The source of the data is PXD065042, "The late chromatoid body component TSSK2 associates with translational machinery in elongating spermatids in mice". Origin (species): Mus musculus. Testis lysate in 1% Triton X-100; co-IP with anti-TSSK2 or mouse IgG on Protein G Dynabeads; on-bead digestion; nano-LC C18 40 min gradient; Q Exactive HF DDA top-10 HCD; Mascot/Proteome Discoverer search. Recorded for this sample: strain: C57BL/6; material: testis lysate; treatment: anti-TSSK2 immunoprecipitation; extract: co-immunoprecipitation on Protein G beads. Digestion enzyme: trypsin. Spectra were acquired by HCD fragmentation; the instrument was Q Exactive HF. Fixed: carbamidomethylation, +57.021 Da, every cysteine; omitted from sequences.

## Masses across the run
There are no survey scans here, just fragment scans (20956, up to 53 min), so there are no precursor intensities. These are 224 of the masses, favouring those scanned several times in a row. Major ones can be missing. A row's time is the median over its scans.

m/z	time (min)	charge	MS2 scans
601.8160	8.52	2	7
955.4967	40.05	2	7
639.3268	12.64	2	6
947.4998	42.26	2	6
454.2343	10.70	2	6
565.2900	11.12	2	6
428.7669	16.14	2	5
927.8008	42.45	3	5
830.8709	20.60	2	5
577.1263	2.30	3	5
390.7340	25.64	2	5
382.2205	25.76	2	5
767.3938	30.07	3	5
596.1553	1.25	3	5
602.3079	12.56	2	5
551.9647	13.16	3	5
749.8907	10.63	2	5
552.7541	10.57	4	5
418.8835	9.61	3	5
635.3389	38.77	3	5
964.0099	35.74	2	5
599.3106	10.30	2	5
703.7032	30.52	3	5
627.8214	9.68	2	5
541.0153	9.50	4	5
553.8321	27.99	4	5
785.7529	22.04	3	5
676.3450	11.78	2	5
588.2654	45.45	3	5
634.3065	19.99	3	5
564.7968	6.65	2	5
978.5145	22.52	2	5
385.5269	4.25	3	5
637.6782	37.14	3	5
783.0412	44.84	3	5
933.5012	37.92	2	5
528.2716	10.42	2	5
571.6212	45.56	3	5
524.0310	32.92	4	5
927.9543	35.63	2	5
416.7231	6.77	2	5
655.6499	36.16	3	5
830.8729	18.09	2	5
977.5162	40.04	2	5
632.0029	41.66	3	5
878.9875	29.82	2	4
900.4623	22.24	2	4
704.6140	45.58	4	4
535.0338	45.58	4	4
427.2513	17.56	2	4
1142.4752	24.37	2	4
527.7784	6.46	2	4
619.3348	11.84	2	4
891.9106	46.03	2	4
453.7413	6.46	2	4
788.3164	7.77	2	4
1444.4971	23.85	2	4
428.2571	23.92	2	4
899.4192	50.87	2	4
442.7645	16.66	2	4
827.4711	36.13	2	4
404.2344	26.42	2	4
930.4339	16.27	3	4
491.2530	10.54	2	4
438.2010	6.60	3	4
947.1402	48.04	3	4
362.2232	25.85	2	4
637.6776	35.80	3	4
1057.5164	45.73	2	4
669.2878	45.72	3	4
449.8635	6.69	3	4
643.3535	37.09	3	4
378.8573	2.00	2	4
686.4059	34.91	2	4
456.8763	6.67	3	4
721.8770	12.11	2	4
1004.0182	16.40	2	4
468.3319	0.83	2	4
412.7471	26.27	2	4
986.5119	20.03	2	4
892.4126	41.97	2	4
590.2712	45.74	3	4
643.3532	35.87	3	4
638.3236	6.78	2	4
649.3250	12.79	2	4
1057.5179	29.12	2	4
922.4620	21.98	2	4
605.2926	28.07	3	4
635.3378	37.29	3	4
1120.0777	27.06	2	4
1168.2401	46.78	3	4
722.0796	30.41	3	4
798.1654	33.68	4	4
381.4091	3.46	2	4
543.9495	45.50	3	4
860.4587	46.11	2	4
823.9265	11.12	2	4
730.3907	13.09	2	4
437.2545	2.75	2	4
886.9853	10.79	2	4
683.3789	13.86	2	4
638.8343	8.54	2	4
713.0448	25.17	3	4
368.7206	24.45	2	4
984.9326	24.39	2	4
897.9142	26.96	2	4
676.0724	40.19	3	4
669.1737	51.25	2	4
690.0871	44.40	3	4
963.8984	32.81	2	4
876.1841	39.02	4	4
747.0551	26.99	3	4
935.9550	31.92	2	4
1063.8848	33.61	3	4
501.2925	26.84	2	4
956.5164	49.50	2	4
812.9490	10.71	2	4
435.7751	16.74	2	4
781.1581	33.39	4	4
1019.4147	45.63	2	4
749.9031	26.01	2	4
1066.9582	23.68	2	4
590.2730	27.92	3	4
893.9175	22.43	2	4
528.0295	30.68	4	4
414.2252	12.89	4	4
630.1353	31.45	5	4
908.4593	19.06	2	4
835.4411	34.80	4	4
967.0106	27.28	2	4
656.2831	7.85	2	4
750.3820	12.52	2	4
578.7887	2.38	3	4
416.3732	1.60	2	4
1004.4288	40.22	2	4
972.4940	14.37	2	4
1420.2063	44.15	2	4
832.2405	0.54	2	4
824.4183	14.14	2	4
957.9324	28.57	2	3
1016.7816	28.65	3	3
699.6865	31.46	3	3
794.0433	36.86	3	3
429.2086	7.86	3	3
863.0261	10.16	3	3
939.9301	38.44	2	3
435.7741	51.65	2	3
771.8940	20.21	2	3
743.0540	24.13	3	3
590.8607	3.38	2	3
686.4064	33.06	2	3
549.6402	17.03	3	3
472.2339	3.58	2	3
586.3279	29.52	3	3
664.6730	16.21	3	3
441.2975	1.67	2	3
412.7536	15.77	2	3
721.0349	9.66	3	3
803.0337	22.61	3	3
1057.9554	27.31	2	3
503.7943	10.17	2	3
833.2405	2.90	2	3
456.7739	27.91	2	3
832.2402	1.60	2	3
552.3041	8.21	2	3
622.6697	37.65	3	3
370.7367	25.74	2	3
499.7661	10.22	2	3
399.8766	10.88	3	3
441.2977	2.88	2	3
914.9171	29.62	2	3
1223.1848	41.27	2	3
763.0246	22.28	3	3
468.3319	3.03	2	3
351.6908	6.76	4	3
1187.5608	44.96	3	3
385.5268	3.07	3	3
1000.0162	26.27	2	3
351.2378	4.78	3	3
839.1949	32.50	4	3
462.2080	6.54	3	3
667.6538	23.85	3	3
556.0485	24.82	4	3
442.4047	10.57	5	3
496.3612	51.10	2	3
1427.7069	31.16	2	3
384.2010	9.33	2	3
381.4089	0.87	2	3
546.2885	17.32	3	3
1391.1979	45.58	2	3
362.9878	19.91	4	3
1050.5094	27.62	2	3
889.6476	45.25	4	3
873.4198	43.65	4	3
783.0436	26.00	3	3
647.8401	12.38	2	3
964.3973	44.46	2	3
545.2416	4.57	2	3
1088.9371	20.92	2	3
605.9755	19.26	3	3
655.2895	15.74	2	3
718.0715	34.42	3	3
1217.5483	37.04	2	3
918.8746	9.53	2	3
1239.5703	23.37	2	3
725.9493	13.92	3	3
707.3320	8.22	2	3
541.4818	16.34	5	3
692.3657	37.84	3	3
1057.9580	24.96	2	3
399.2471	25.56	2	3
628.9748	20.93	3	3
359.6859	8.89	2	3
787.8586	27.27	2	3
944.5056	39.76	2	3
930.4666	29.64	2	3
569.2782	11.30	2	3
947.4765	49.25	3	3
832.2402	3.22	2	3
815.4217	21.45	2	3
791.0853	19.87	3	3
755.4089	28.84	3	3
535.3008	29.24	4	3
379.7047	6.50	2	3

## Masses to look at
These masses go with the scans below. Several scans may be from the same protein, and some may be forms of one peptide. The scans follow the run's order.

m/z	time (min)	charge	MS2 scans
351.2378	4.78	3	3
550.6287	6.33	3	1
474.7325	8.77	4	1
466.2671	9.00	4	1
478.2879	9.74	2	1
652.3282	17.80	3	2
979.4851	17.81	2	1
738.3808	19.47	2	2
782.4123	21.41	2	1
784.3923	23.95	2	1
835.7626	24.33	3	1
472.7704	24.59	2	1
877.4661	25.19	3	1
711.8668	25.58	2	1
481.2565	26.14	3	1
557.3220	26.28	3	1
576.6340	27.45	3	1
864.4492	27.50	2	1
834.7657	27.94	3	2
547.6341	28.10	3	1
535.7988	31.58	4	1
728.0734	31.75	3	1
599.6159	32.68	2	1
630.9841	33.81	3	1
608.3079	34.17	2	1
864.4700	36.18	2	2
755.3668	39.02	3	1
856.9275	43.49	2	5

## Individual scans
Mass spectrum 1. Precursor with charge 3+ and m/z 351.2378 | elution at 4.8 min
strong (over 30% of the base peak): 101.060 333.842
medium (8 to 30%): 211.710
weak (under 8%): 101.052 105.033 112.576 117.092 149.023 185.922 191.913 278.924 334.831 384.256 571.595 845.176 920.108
Interpretation: RKIIPSPLK (0.30)
Protein: Kinesin-like protein KIF18A (Kif18a, Q91WD7), if the peptide is right
Fragment ions: 384.256 is y7^2

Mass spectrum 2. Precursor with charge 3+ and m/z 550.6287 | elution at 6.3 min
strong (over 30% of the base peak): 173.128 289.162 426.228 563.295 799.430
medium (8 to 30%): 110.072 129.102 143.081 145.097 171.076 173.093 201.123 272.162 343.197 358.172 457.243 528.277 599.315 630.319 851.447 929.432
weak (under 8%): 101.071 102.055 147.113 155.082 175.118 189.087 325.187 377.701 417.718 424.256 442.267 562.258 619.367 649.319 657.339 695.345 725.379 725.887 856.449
Interpretation: TVAAVKNDPPPRDNR (0.99)
Protein: Kinesin-like protein KIF2A (Kif2a, P28740)
Fragment ions: 426.228 is y7^2, 289.162 is y2, 173.128 is a2, 799.430 is b8, 563.295 is int(PPPRD), 201.123 is b2, 851.447 is y7, 343.197 is b4, 358.172 is int(KND), 272.162 is b3, 143.081 is int(AA), 457.243 is int(VKND), 442.267 is b5, 175.118 is y1, 377.701 is y6^2, 424.256 is b5-H2O, 417.718 is y7-NH3^2, 325.187 is b4-H2O, 725.887 is y13^2+i, 657.339 is y5, 725.379 is y13^2

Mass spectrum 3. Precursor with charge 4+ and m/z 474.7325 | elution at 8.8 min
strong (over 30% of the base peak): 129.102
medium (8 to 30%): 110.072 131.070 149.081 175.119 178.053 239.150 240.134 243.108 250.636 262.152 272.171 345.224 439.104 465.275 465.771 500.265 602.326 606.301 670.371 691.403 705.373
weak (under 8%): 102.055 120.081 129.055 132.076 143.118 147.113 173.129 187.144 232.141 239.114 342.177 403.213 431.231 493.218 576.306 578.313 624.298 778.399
Interpretation: GSTHSTSSSEHKGLPMPR (0.90)
Protein: Trafficking protein particle complex subunit 10 (Trappc10, Q3TLI0)
Fragment ions: 272.171 is y2, 500.265 is y4, 110.072 is Imm-H, 175.119 is y1, 250.636 is y4^2, 670.371 is y6, 403.213 is y3, 102.055 is Imm-E, 576.306 is y10^2

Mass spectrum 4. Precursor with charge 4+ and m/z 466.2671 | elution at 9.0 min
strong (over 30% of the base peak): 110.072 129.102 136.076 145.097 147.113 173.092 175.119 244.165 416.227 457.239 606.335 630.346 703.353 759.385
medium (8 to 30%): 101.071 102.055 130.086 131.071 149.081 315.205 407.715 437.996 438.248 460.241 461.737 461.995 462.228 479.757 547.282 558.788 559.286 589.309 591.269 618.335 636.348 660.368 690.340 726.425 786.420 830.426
Interpretation: no peptide assigned

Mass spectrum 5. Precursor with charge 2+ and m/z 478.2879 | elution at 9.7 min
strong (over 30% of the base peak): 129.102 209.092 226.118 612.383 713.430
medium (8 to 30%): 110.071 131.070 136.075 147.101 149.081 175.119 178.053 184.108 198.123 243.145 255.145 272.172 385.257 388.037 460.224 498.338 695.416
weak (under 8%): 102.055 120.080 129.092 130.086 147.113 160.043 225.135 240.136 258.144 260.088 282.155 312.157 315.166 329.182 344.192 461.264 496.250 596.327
Interpretation: NKTNILPR (0.99)
Protein: Trafficking protein particle complex subunit 10 (Trappc10, Q3TLI0)
Fragment ions: 713.430 is y6, 612.383 is y5, 226.118 is b2-NH3, 272.172 is y2, 243.145 is b2, 175.119 is y1, 385.257 is y3, 255.145 is y2-NH3, 498.338 is y4, 695.416 is y6-H2O, 329.182 is int(TNI), 225.135 is b2-H2O, 344.192 is b3

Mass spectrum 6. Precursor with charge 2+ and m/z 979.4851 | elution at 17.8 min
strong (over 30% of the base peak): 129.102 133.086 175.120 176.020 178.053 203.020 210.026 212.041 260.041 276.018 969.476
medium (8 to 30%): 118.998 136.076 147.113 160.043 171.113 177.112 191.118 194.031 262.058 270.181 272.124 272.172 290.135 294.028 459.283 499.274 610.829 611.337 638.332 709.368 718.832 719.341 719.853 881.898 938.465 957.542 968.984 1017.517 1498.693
Interpretation: AVVYSNSREECSTALLR as its M+3 isotope (0.25) / AVVYSN[+0.9840]SREECSTALLR as its M+2 isotope (0.25)
Either deamidation, or the instrument picked a heavier isotope.
Protein: Trafficking protein particle complex subunit 10 (Trappc10, Q3TLI0), if the peptide is right
Fragment ions (first sequence): 175.120 is y1, 969.476 is p-NH3^2, 171.113 is b2, 136.076 is Imm-Y, 270.181 is b3, 968.984 is p-H2O^2

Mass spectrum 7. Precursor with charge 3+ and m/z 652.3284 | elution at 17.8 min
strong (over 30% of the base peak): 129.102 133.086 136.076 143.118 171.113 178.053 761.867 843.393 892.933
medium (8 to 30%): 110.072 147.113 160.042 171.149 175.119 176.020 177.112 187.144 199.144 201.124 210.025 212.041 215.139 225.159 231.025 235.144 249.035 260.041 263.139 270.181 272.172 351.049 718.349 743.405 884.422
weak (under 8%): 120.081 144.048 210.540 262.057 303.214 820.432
Interpretation: AVVYSNSREECSTALLR (0.90)
Protein: Trafficking protein particle complex subunit 10 (Trappc10, Q3TLI0)
Fragment ions: 143.118 is a2, 843.393 is y14^2, 171.113 is b2, 892.933 is y15^2, 761.867 is y13^2, 136.076 is Imm-Y, 270.181 is b3, 235.144 is int(VY-CO), 175.119 is y1, 171.149 is int(VV-CO), 718.349 is y12^2, 263.139 is int(VY), 199.144 is int(VV), 884.422 is y15-NH3^2, 820.432 is y7

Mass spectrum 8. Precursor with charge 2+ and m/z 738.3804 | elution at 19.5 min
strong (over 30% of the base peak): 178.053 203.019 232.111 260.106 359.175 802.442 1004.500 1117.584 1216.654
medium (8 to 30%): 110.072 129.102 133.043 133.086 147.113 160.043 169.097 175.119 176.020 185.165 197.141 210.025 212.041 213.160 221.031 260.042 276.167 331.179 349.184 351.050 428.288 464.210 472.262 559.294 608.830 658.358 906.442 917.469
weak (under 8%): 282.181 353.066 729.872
Interpretation: CVVLSDPLKDSSR (0.99)
Protein: Trafficking protein particle complex subunit 10 (Trappc10, Q3TLI0)
Fragment ions: 260.106 is b2, 232.111 is a2, 802.442 is y7, 359.175 is b3, 1004.500 is y9, 1117.584 is y10, 1216.654 is y11, 349.184 is y3, 608.830 is y11^2, 917.469 is y8, 175.119 is y1, 559.294 is b5, 331.179 is a3, 133.043 is a1, 472.262 is b4, 464.210 is y4, 185.165 is int(VL-CO), 213.160 is int(VL), 729.872 is p-NH3^2

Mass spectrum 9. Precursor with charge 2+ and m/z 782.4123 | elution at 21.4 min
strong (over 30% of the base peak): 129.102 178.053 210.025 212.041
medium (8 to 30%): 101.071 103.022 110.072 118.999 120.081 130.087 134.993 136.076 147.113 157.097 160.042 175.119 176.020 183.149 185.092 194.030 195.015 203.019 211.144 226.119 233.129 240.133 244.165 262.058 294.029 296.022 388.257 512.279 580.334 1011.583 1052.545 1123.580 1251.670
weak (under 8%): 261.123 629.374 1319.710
Interpretation: SPQKAEMYLQGALK (0.90)
Protein: Trafficking protein particle complex subunit 10 (Trappc10, Q3TLI0)
Fragment ions: 129.102 is y1-H2O, 101.071 is Imm-Q, 136.076 is Imm-Y, 147.113 is y1, 1123.580 is y10, 157.097 is a2, 1052.545 is y9, 388.257 is y4, 185.092 is b2, 1251.670 is y11, 130.087 is y1-NH3, 512.279 is b5

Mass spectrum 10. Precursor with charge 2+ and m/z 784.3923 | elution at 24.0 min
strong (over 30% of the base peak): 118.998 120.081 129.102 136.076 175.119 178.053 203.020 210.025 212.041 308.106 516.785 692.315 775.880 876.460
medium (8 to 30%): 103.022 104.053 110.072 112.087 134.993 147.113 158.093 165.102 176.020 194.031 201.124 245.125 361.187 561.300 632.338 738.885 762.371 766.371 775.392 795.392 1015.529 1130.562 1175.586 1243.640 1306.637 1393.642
Interpretation: FCLDRPLTTAMSR (0.99)
Protein: Splicing factor proline/glutamine rich (polypyrimidine tract binding protein associated) (Sfpq, A0A991ENV6)
Fragment ions: 876.460 is y8, 516.785 is y9^2, 175.119 is y1, 308.106 is b2, 120.081 is Imm-F, 775.880 is p-NH3^2, 692.315 is b5, 1130.562 is y10-NH3, 1175.586 is b10, 104.053 is Imm-M, 158.093 is y1-NH3, 1243.640 is y11-NH3, 245.125 is y2-NH3, 1015.529 is y9-NH3, 112.087 is Imm-R-NH3, 1306.637 is b11

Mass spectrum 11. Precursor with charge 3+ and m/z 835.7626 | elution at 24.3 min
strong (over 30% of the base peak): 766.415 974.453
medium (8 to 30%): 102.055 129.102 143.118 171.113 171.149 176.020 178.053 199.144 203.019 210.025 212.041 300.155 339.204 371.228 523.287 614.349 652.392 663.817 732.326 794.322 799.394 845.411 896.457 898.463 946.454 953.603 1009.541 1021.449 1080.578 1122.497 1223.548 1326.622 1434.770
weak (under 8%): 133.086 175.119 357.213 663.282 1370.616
Interpretation: RQESGSSLEPPSGLALEDGAHVLR (0.90)
Protein: Trafficking protein particle complex subunit 10 (Trappc10, Q3TLI0)
Fragment ions: 974.453 is b9, 766.415 is y15^2, 171.113 is int(GL), 896.457 is y8, 1009.541 is y9, 845.411 is b8, 1080.578 is y10, 143.118 is int(GL-CO), 652.392 is y6, 732.326 is b7, 946.454 is a9, 523.287 is int(PPSGLA), 1434.770 is y14, 102.055 is Imm-E, 175.119 is y1

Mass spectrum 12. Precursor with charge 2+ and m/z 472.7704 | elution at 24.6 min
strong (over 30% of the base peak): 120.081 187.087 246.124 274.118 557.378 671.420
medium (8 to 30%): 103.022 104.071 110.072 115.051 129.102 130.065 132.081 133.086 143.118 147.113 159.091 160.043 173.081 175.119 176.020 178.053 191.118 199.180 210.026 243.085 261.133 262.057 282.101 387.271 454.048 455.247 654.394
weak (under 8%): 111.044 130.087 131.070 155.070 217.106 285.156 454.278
Interpretation: SWNGLVLR (0.95)
Protein: Trafficking protein particle complex subunit 10 (Trappc10, Q3TLI0)
Fragment ions: 671.420 is y6, 246.124 is a2, 274.118 is b2, 557.378 is y5, 175.119 is y1, 654.394 is y6-NH3, 159.091 is Imm-W, 387.271 is y3, 285.156 is int(NGL)

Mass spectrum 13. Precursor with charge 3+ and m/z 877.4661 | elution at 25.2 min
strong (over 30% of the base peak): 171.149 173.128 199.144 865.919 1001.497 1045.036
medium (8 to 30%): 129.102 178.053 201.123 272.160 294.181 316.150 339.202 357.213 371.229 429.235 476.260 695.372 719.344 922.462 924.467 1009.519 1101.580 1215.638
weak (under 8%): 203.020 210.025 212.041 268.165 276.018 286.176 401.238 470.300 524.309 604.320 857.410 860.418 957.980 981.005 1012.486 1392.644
Interpretation: TVDLLAGLGAERPETANTAQSPYKK (0.90)
Protein: Trafficking protein particle complex subunit 10 (Trappc10, Q3TLI0)
Fragment ions: 173.128 is a2, 1045.036 is y20^2, 316.150 is b3, 1009.519 is y19^2, 924.467 is y17^2, 201.123 is b2, 1101.580 is y21^2, 429.235 is b4, 1215.638 is y23^2, 129.102 is y1-H2O, 268.165 is y4^2, 401.238 is a4, 981.005 is y18^2, 524.309 is b5-H2O

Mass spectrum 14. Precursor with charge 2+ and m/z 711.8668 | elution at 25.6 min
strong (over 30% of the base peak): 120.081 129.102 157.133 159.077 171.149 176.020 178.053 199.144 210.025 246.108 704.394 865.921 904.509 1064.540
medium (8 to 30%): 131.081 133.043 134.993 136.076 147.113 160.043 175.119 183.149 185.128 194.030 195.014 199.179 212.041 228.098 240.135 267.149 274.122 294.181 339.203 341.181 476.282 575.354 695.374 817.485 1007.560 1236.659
Interpretation: TGSLCSLEVSITR (0.99)
Protein: Trafficking protein particle complex subunit 10 (Trappc10, Q3TLI0)
Fragment ions: 1064.540 is y9, 904.509 is y8, 159.077 is b2, 246.108 is b3, 704.394 is y6, 476.282 is y4, 575.354 is y5, 175.119 is y1, 228.098 is b3-H2O, 817.485 is y7, 133.043 is Imm-C(cam), 131.081 is a2, 341.181 is b4-H2O

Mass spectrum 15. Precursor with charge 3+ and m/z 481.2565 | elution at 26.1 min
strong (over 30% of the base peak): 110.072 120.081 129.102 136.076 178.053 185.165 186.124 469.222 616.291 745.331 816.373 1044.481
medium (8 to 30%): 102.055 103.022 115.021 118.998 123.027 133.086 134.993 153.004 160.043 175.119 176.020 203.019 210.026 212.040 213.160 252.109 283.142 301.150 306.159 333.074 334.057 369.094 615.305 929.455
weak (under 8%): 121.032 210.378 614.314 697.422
Interpretation: LVGKDLAEFYMR (0.99)
Protein: Trafficking protein particle complex subunit 10 (Trappc10, Q3TLI0)
Fragment ions: 185.165 is a2, 120.081 is Imm-F, 616.291 is y4, 469.222 is y3, 1044.481 is y8, 816.373 is y6, 745.331 is y5, 186.124 is int(GK), 136.076 is Imm-Y, 175.119 is y1, 306.159 is y2, 929.455 is y7, 301.150 is int(GKD), 213.160 is b2, 102.055 is Imm-E, 615.305 is y10^2, 697.422 is b7

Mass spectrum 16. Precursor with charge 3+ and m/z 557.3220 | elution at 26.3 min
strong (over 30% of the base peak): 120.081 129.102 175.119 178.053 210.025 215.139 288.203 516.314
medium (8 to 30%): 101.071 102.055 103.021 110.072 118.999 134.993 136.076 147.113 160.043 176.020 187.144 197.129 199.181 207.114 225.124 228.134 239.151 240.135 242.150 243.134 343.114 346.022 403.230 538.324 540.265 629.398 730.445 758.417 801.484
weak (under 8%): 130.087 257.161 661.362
Interpretation: ELIQKQEATLLDLR (0.99)
Protein: Trafficking protein particle complex subunit 10 (Trappc10, Q3TLI0)
Fragment ions: 288.203 is y2, 215.139 is a2, 516.314 is y4, 175.119 is y1, 730.445 is y6, 629.398 is y5, 403.230 is y3, 102.055 is a1, 243.134 is b2, 101.071 is Imm-Q, 242.150 is int(IQ), 225.124 is b2-H2O, 801.484 is y7, 257.161 is int(QK)

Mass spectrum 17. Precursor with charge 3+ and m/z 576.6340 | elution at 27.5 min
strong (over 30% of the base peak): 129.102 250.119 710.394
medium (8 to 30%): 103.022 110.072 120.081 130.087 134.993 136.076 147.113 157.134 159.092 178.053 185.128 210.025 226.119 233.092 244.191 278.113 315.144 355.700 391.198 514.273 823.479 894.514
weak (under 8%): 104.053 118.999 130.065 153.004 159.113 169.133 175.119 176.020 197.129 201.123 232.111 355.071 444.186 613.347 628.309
Interpretation: NYLAEGWALPVTHTR (0.99)
Protein: Trafficking protein particle complex subunit 10 (Trappc10, Q3TLI0)
Fragment ions: 710.394 is y6, 250.119 is a2, 136.076 is Imm-Y, 894.514 is y8, 278.113 is b2, 823.479 is y7, 391.198 is b3, 514.273 is y4, 159.092 is Imm-W, 355.700 is y6^2, 110.072 is Imm-H, 315.144 is int(GWA), 157.134 is int(LA-CO), 185.128 is int(LA), 175.119 is y1, 201.123 is int(VT), 444.186 is int(AEGW), 613.347 is y5, 169.133 is int(PV-CO), 197.129 is int(PV)

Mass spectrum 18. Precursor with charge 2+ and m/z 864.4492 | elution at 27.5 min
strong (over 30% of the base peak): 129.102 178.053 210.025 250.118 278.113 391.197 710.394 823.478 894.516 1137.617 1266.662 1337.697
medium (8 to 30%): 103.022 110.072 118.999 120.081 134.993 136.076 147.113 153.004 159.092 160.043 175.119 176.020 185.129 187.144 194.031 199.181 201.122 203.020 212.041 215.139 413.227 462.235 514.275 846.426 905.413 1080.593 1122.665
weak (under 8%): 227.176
Same neutral mass as scan 17, at another charge and at about the same time. Recurring here: that scan's b2, b3, y1, y4, y6, y7 and y8.
Interpretation: NYLAEGWALPVTHTR (0.99)
Protein: Trafficking protein particle complex subunit 10 (Trappc10, Q3TLI0)
Fragment ions: 710.394 is y6, 391.197 is b3, 1137.617 is y10, 278.113 is b2, 894.516 is y8, 250.118 is a2, 1337.697 is y12, 823.478 is y7, 1266.662 is y11, 1080.593 is y9, 136.076 is Imm-Y, 110.072 is Imm-H, 175.119 is y1, 462.235 is b4, 514.275 is y4, 159.092 is Imm-W, 413.227 is y3, 185.129 is int(LA), 201.122 is int(VT), 905.413 is b8

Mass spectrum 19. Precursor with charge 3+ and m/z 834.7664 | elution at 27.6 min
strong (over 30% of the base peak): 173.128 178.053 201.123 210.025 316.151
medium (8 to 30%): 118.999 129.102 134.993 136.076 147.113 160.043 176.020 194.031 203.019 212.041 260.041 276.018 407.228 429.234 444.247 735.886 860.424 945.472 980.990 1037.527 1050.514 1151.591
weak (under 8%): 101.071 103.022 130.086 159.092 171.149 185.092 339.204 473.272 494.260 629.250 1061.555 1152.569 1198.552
Relative to scan 13, the neutral mass is about 128.10 Da lighter. Recurring here: that scan's b2, b3 and b4. Moved by the same mass, divided by the ion's charge: scan 13's y17^2 to 860.424 (y16^2 here), y19^2 to 945.472 (y18^2 here), y20^2 to 980.990 (y19^2 here), y21^2 to 1037.527 (y20^2 here), y23^2 to 1151.591 (y22^2 here).
Interpretation: TVDLLAGLGAERPETANTAQSPYK (0.90)
Protein: Trafficking protein particle complex subunit 10 (Trappc10, Q3TLI0)
Fragment ions: 173.128 is a2, 201.123 is b2, 316.151 is b3, 980.990 is y19^2, 129.102 is y1-H2O, 945.472 is y18^2, 860.424 is y16^2, 407.228 is y3, 1151.591 is y22^2, 429.234 is b4, 136.076 is Imm-Y, 1037.527 is y20^2, 147.113 is y1, 494.260 is y4, 101.071 is Imm-Q, 130.086 is y1-NH3

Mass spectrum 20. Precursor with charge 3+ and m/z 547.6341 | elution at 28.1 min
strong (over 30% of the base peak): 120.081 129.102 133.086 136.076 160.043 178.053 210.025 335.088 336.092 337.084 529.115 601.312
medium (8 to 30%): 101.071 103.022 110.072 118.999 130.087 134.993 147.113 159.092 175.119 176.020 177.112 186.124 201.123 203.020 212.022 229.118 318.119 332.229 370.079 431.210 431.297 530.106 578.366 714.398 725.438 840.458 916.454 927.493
Interpretation: KNGMIGLSDFFVGKK (0.99)
Protein: Ropporin-1-like protein (Ropn1l, Q9EQ00)
Fragment ions: 120.081 is Imm-F, 129.102 is y1-H2O, 601.312 is b6, 927.493 is y8, 332.229 is y3, 578.366 is y5, 147.113 is y1, 725.438 is y6, 431.297 is y4, 840.458 is y7, 714.398 is b7, 916.454 is b9, 130.087 is y1-NH3, 431.210 is b4

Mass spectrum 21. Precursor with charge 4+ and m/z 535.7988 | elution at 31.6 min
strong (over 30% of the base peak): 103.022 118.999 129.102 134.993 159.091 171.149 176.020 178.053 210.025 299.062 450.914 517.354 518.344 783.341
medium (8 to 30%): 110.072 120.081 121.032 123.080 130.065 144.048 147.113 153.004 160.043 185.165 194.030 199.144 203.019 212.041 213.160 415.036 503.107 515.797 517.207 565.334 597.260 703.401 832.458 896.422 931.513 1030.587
Interpretation: AHSSVDWLIVVVENDAKKK as its M+2 isotope (0.99)
Protein: Trafficking protein particle complex subunit 10 (Trappc10, Q3TLI0)
Fragment ions: 783.341 is b7, 129.102 is y1-H2O, 159.091 is Imm-W, 931.513 is y8, 896.422 is b8, 832.458 is y7, 597.260 is b6, 515.797 is y9^2, 110.072 is Imm-H, 1030.587 is y9, 565.334 is y10^2, 703.401 is y6, 147.113 is y1

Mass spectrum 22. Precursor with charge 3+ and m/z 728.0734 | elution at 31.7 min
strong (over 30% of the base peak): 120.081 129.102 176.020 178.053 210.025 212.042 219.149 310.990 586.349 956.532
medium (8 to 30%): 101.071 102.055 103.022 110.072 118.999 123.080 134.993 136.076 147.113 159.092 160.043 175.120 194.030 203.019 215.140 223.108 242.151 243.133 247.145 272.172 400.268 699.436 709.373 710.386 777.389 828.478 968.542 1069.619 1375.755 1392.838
Interpretation: VFGDNEKPLLIQELWKPR (0.99)
Protein: Ras-associating and dilute domain-containing protein (Radil, Q69Z89)
Fragment ions: 120.081 is Imm-F, 219.149 is a2, 956.532 is y7, 586.349 is y4, 1392.838 is y11, 272.172 is y2, 968.542 is y16^2, 159.092 is Imm-W, 828.478 is y6, 247.145 is b2, 699.436 is y5, 175.120 is y1, 400.268 is y3, 101.071 is Imm-Q, 1069.619 is y8, 102.055 is Imm-E

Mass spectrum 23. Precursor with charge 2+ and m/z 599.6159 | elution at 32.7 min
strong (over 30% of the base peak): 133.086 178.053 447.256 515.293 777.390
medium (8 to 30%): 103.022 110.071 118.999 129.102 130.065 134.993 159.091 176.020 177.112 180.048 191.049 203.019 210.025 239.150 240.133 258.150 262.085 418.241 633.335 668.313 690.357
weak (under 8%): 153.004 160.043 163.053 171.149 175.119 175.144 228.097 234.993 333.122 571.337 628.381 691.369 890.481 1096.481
Interpretation: none found

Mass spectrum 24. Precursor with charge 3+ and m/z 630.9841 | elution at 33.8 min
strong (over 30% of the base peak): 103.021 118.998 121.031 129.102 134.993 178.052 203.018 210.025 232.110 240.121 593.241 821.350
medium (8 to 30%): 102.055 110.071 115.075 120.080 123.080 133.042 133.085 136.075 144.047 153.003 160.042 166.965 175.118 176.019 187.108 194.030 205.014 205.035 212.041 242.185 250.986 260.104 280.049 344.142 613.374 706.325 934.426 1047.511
Interpretation: CVEDVLKLIDIGNSCR (0.90)
Protein: Kinesin-like protein KIF2A (Kif2a, P28740)
Fragment ions: 232.110 is a2, 593.241 is y5, 821.350 is y7, 706.325 is y6, 260.104 is b2, 934.426 is y8, 1047.511 is y9, 133.042 is a1, 344.142 is int(VED), 175.118 is y1, 102.055 is Imm-E

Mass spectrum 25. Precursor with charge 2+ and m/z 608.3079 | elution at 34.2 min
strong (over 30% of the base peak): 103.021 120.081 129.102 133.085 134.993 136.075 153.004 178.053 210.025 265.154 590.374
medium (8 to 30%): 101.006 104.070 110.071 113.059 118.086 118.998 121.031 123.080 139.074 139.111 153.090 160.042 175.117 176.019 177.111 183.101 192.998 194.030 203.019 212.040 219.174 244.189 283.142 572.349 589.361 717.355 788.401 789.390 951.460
Interpretation: DKMSALAAYFV (0.90)
Protein: DNA topoisomerase 3-beta-1 (Top3b, Q9Z321)
Fragment ions: 120.081 is Imm-F, 136.075 is Imm-Y, 265.154 is y2, 788.401 is b8, 951.460 is b9, 118.086 is y1, 717.355 is b7

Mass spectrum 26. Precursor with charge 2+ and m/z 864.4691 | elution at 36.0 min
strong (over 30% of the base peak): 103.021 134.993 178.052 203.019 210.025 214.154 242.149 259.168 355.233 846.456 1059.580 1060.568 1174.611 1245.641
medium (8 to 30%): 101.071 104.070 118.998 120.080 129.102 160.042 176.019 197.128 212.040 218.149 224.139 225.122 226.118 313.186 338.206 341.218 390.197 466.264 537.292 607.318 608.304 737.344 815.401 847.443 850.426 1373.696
Interpretation: unidentified

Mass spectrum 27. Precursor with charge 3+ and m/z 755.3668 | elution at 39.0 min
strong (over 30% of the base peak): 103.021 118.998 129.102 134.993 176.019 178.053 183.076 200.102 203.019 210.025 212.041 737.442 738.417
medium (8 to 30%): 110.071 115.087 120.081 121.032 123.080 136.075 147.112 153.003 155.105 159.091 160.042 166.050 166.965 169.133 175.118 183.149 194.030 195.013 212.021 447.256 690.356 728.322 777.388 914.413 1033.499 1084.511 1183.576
Interpretation: AQIDSNIAHMVGLWSYAMEK (0.90)
Protein: Trafficking protein particle complex subunit 10 (Trappc10, Q3TLI0)
Fragment ions: 200.102 is b2, 129.102 is y1-H2O, 183.076 is b2-NH3, 159.091 is Imm-W, 136.075 is Imm-Y, 110.071 is Imm-H, 147.112 is y1, 728.322 is y6, 1084.511 is y9, 1183.576 is y10, 914.413 is y7

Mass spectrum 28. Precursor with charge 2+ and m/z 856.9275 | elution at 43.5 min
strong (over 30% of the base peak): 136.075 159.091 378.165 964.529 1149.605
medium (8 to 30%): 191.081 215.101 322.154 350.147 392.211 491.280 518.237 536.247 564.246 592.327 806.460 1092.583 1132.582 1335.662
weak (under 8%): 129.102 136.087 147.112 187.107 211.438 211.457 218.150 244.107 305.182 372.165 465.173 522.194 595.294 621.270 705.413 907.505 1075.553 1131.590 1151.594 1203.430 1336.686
Interpretation: no reliable match

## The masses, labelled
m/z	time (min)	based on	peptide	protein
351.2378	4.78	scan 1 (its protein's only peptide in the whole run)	RKIIPSPLK (only a guess)	Kif18a, if the peptide is right (rests on one peptide)
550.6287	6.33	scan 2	TVAAVKNDPPPRDNR	Kif2a
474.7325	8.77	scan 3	GSTHSTSSSEHKGLPMPR	Trappc10
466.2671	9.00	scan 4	no label	-
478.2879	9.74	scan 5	NKTNILPR	Trappc10
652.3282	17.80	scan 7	AVVYSNSREECSTALLR	Trappc10
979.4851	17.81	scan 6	AVVYSNSREECSTALLR as its M+3 isotope (only a guess)	Trappc10, if the peptide is right
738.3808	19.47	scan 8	CVVLSDPLKDSSR	Trappc10
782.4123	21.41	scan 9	SPQKAEMYLQGALK	Trappc10
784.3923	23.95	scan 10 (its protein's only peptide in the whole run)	FCLDRPLTTAMSR	Sfpq (rests on one peptide)
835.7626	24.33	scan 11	RQESGSSLEPPSGLALEDGAHVLR	Trappc10
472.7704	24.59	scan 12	SWNGLVLR	Trappc10
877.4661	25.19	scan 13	TVDLLAGLGAERPETANTAQSPYKK	Trappc10
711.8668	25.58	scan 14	TGSLCSLEVSITR	Trappc10
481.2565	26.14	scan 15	LVGKDLAEFYMR	Trappc10
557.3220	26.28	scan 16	ELIQKQEATLLDLR	Trappc10
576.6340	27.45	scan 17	NYLAEGWALPVTHTR	Trappc10
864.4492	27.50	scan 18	NYLAEGWALPVTHTR	Trappc10
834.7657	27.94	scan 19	TVDLLAGLGAERPETANTAQSPYK	Trappc10
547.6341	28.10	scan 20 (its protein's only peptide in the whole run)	KNGMIGLSDFFVGKK	Ropn1l (rests on one peptide)
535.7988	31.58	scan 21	AHSSVDWLIVVVENDAKKK as its M+2 isotope	Trappc10
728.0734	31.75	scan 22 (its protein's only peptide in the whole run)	VFGDNEKPLLIQELWKPR	Radil (rests on one peptide)
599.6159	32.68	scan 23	no label	-
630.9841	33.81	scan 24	CVEDVLKLIDIGNSCR	Kif2a
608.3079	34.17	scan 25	DKMSALAAYFV	Top3b
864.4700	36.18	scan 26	no label	-
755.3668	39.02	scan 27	AQIDSNIAHMVGLWSYAMEK	Trappc10
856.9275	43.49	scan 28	no label	-

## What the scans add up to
- Scans 2 and 24: 2 peptides of Kinesin-like protein KIF2A (Kif2a, P28740). These scans cover residues 96-110 and 405-420 of its 705 residues.
- Scans 3, 5, 7, 8, 9, 11, 12, 13, 14, 15, 16, 17, 18, 19, 21 and 27: 15 peptides of Trafficking protein particle complex subunit 10 (Trappc10, Q3TLI0). These scans cover residues 117-143, 162-174, 278-285, 294-307, 376-395, 419-443, 480-491, 494-522, 704-727, 838-854, 1075-1087 and 1207-1224 of its 1258 residues. Scan 6 may belong here too.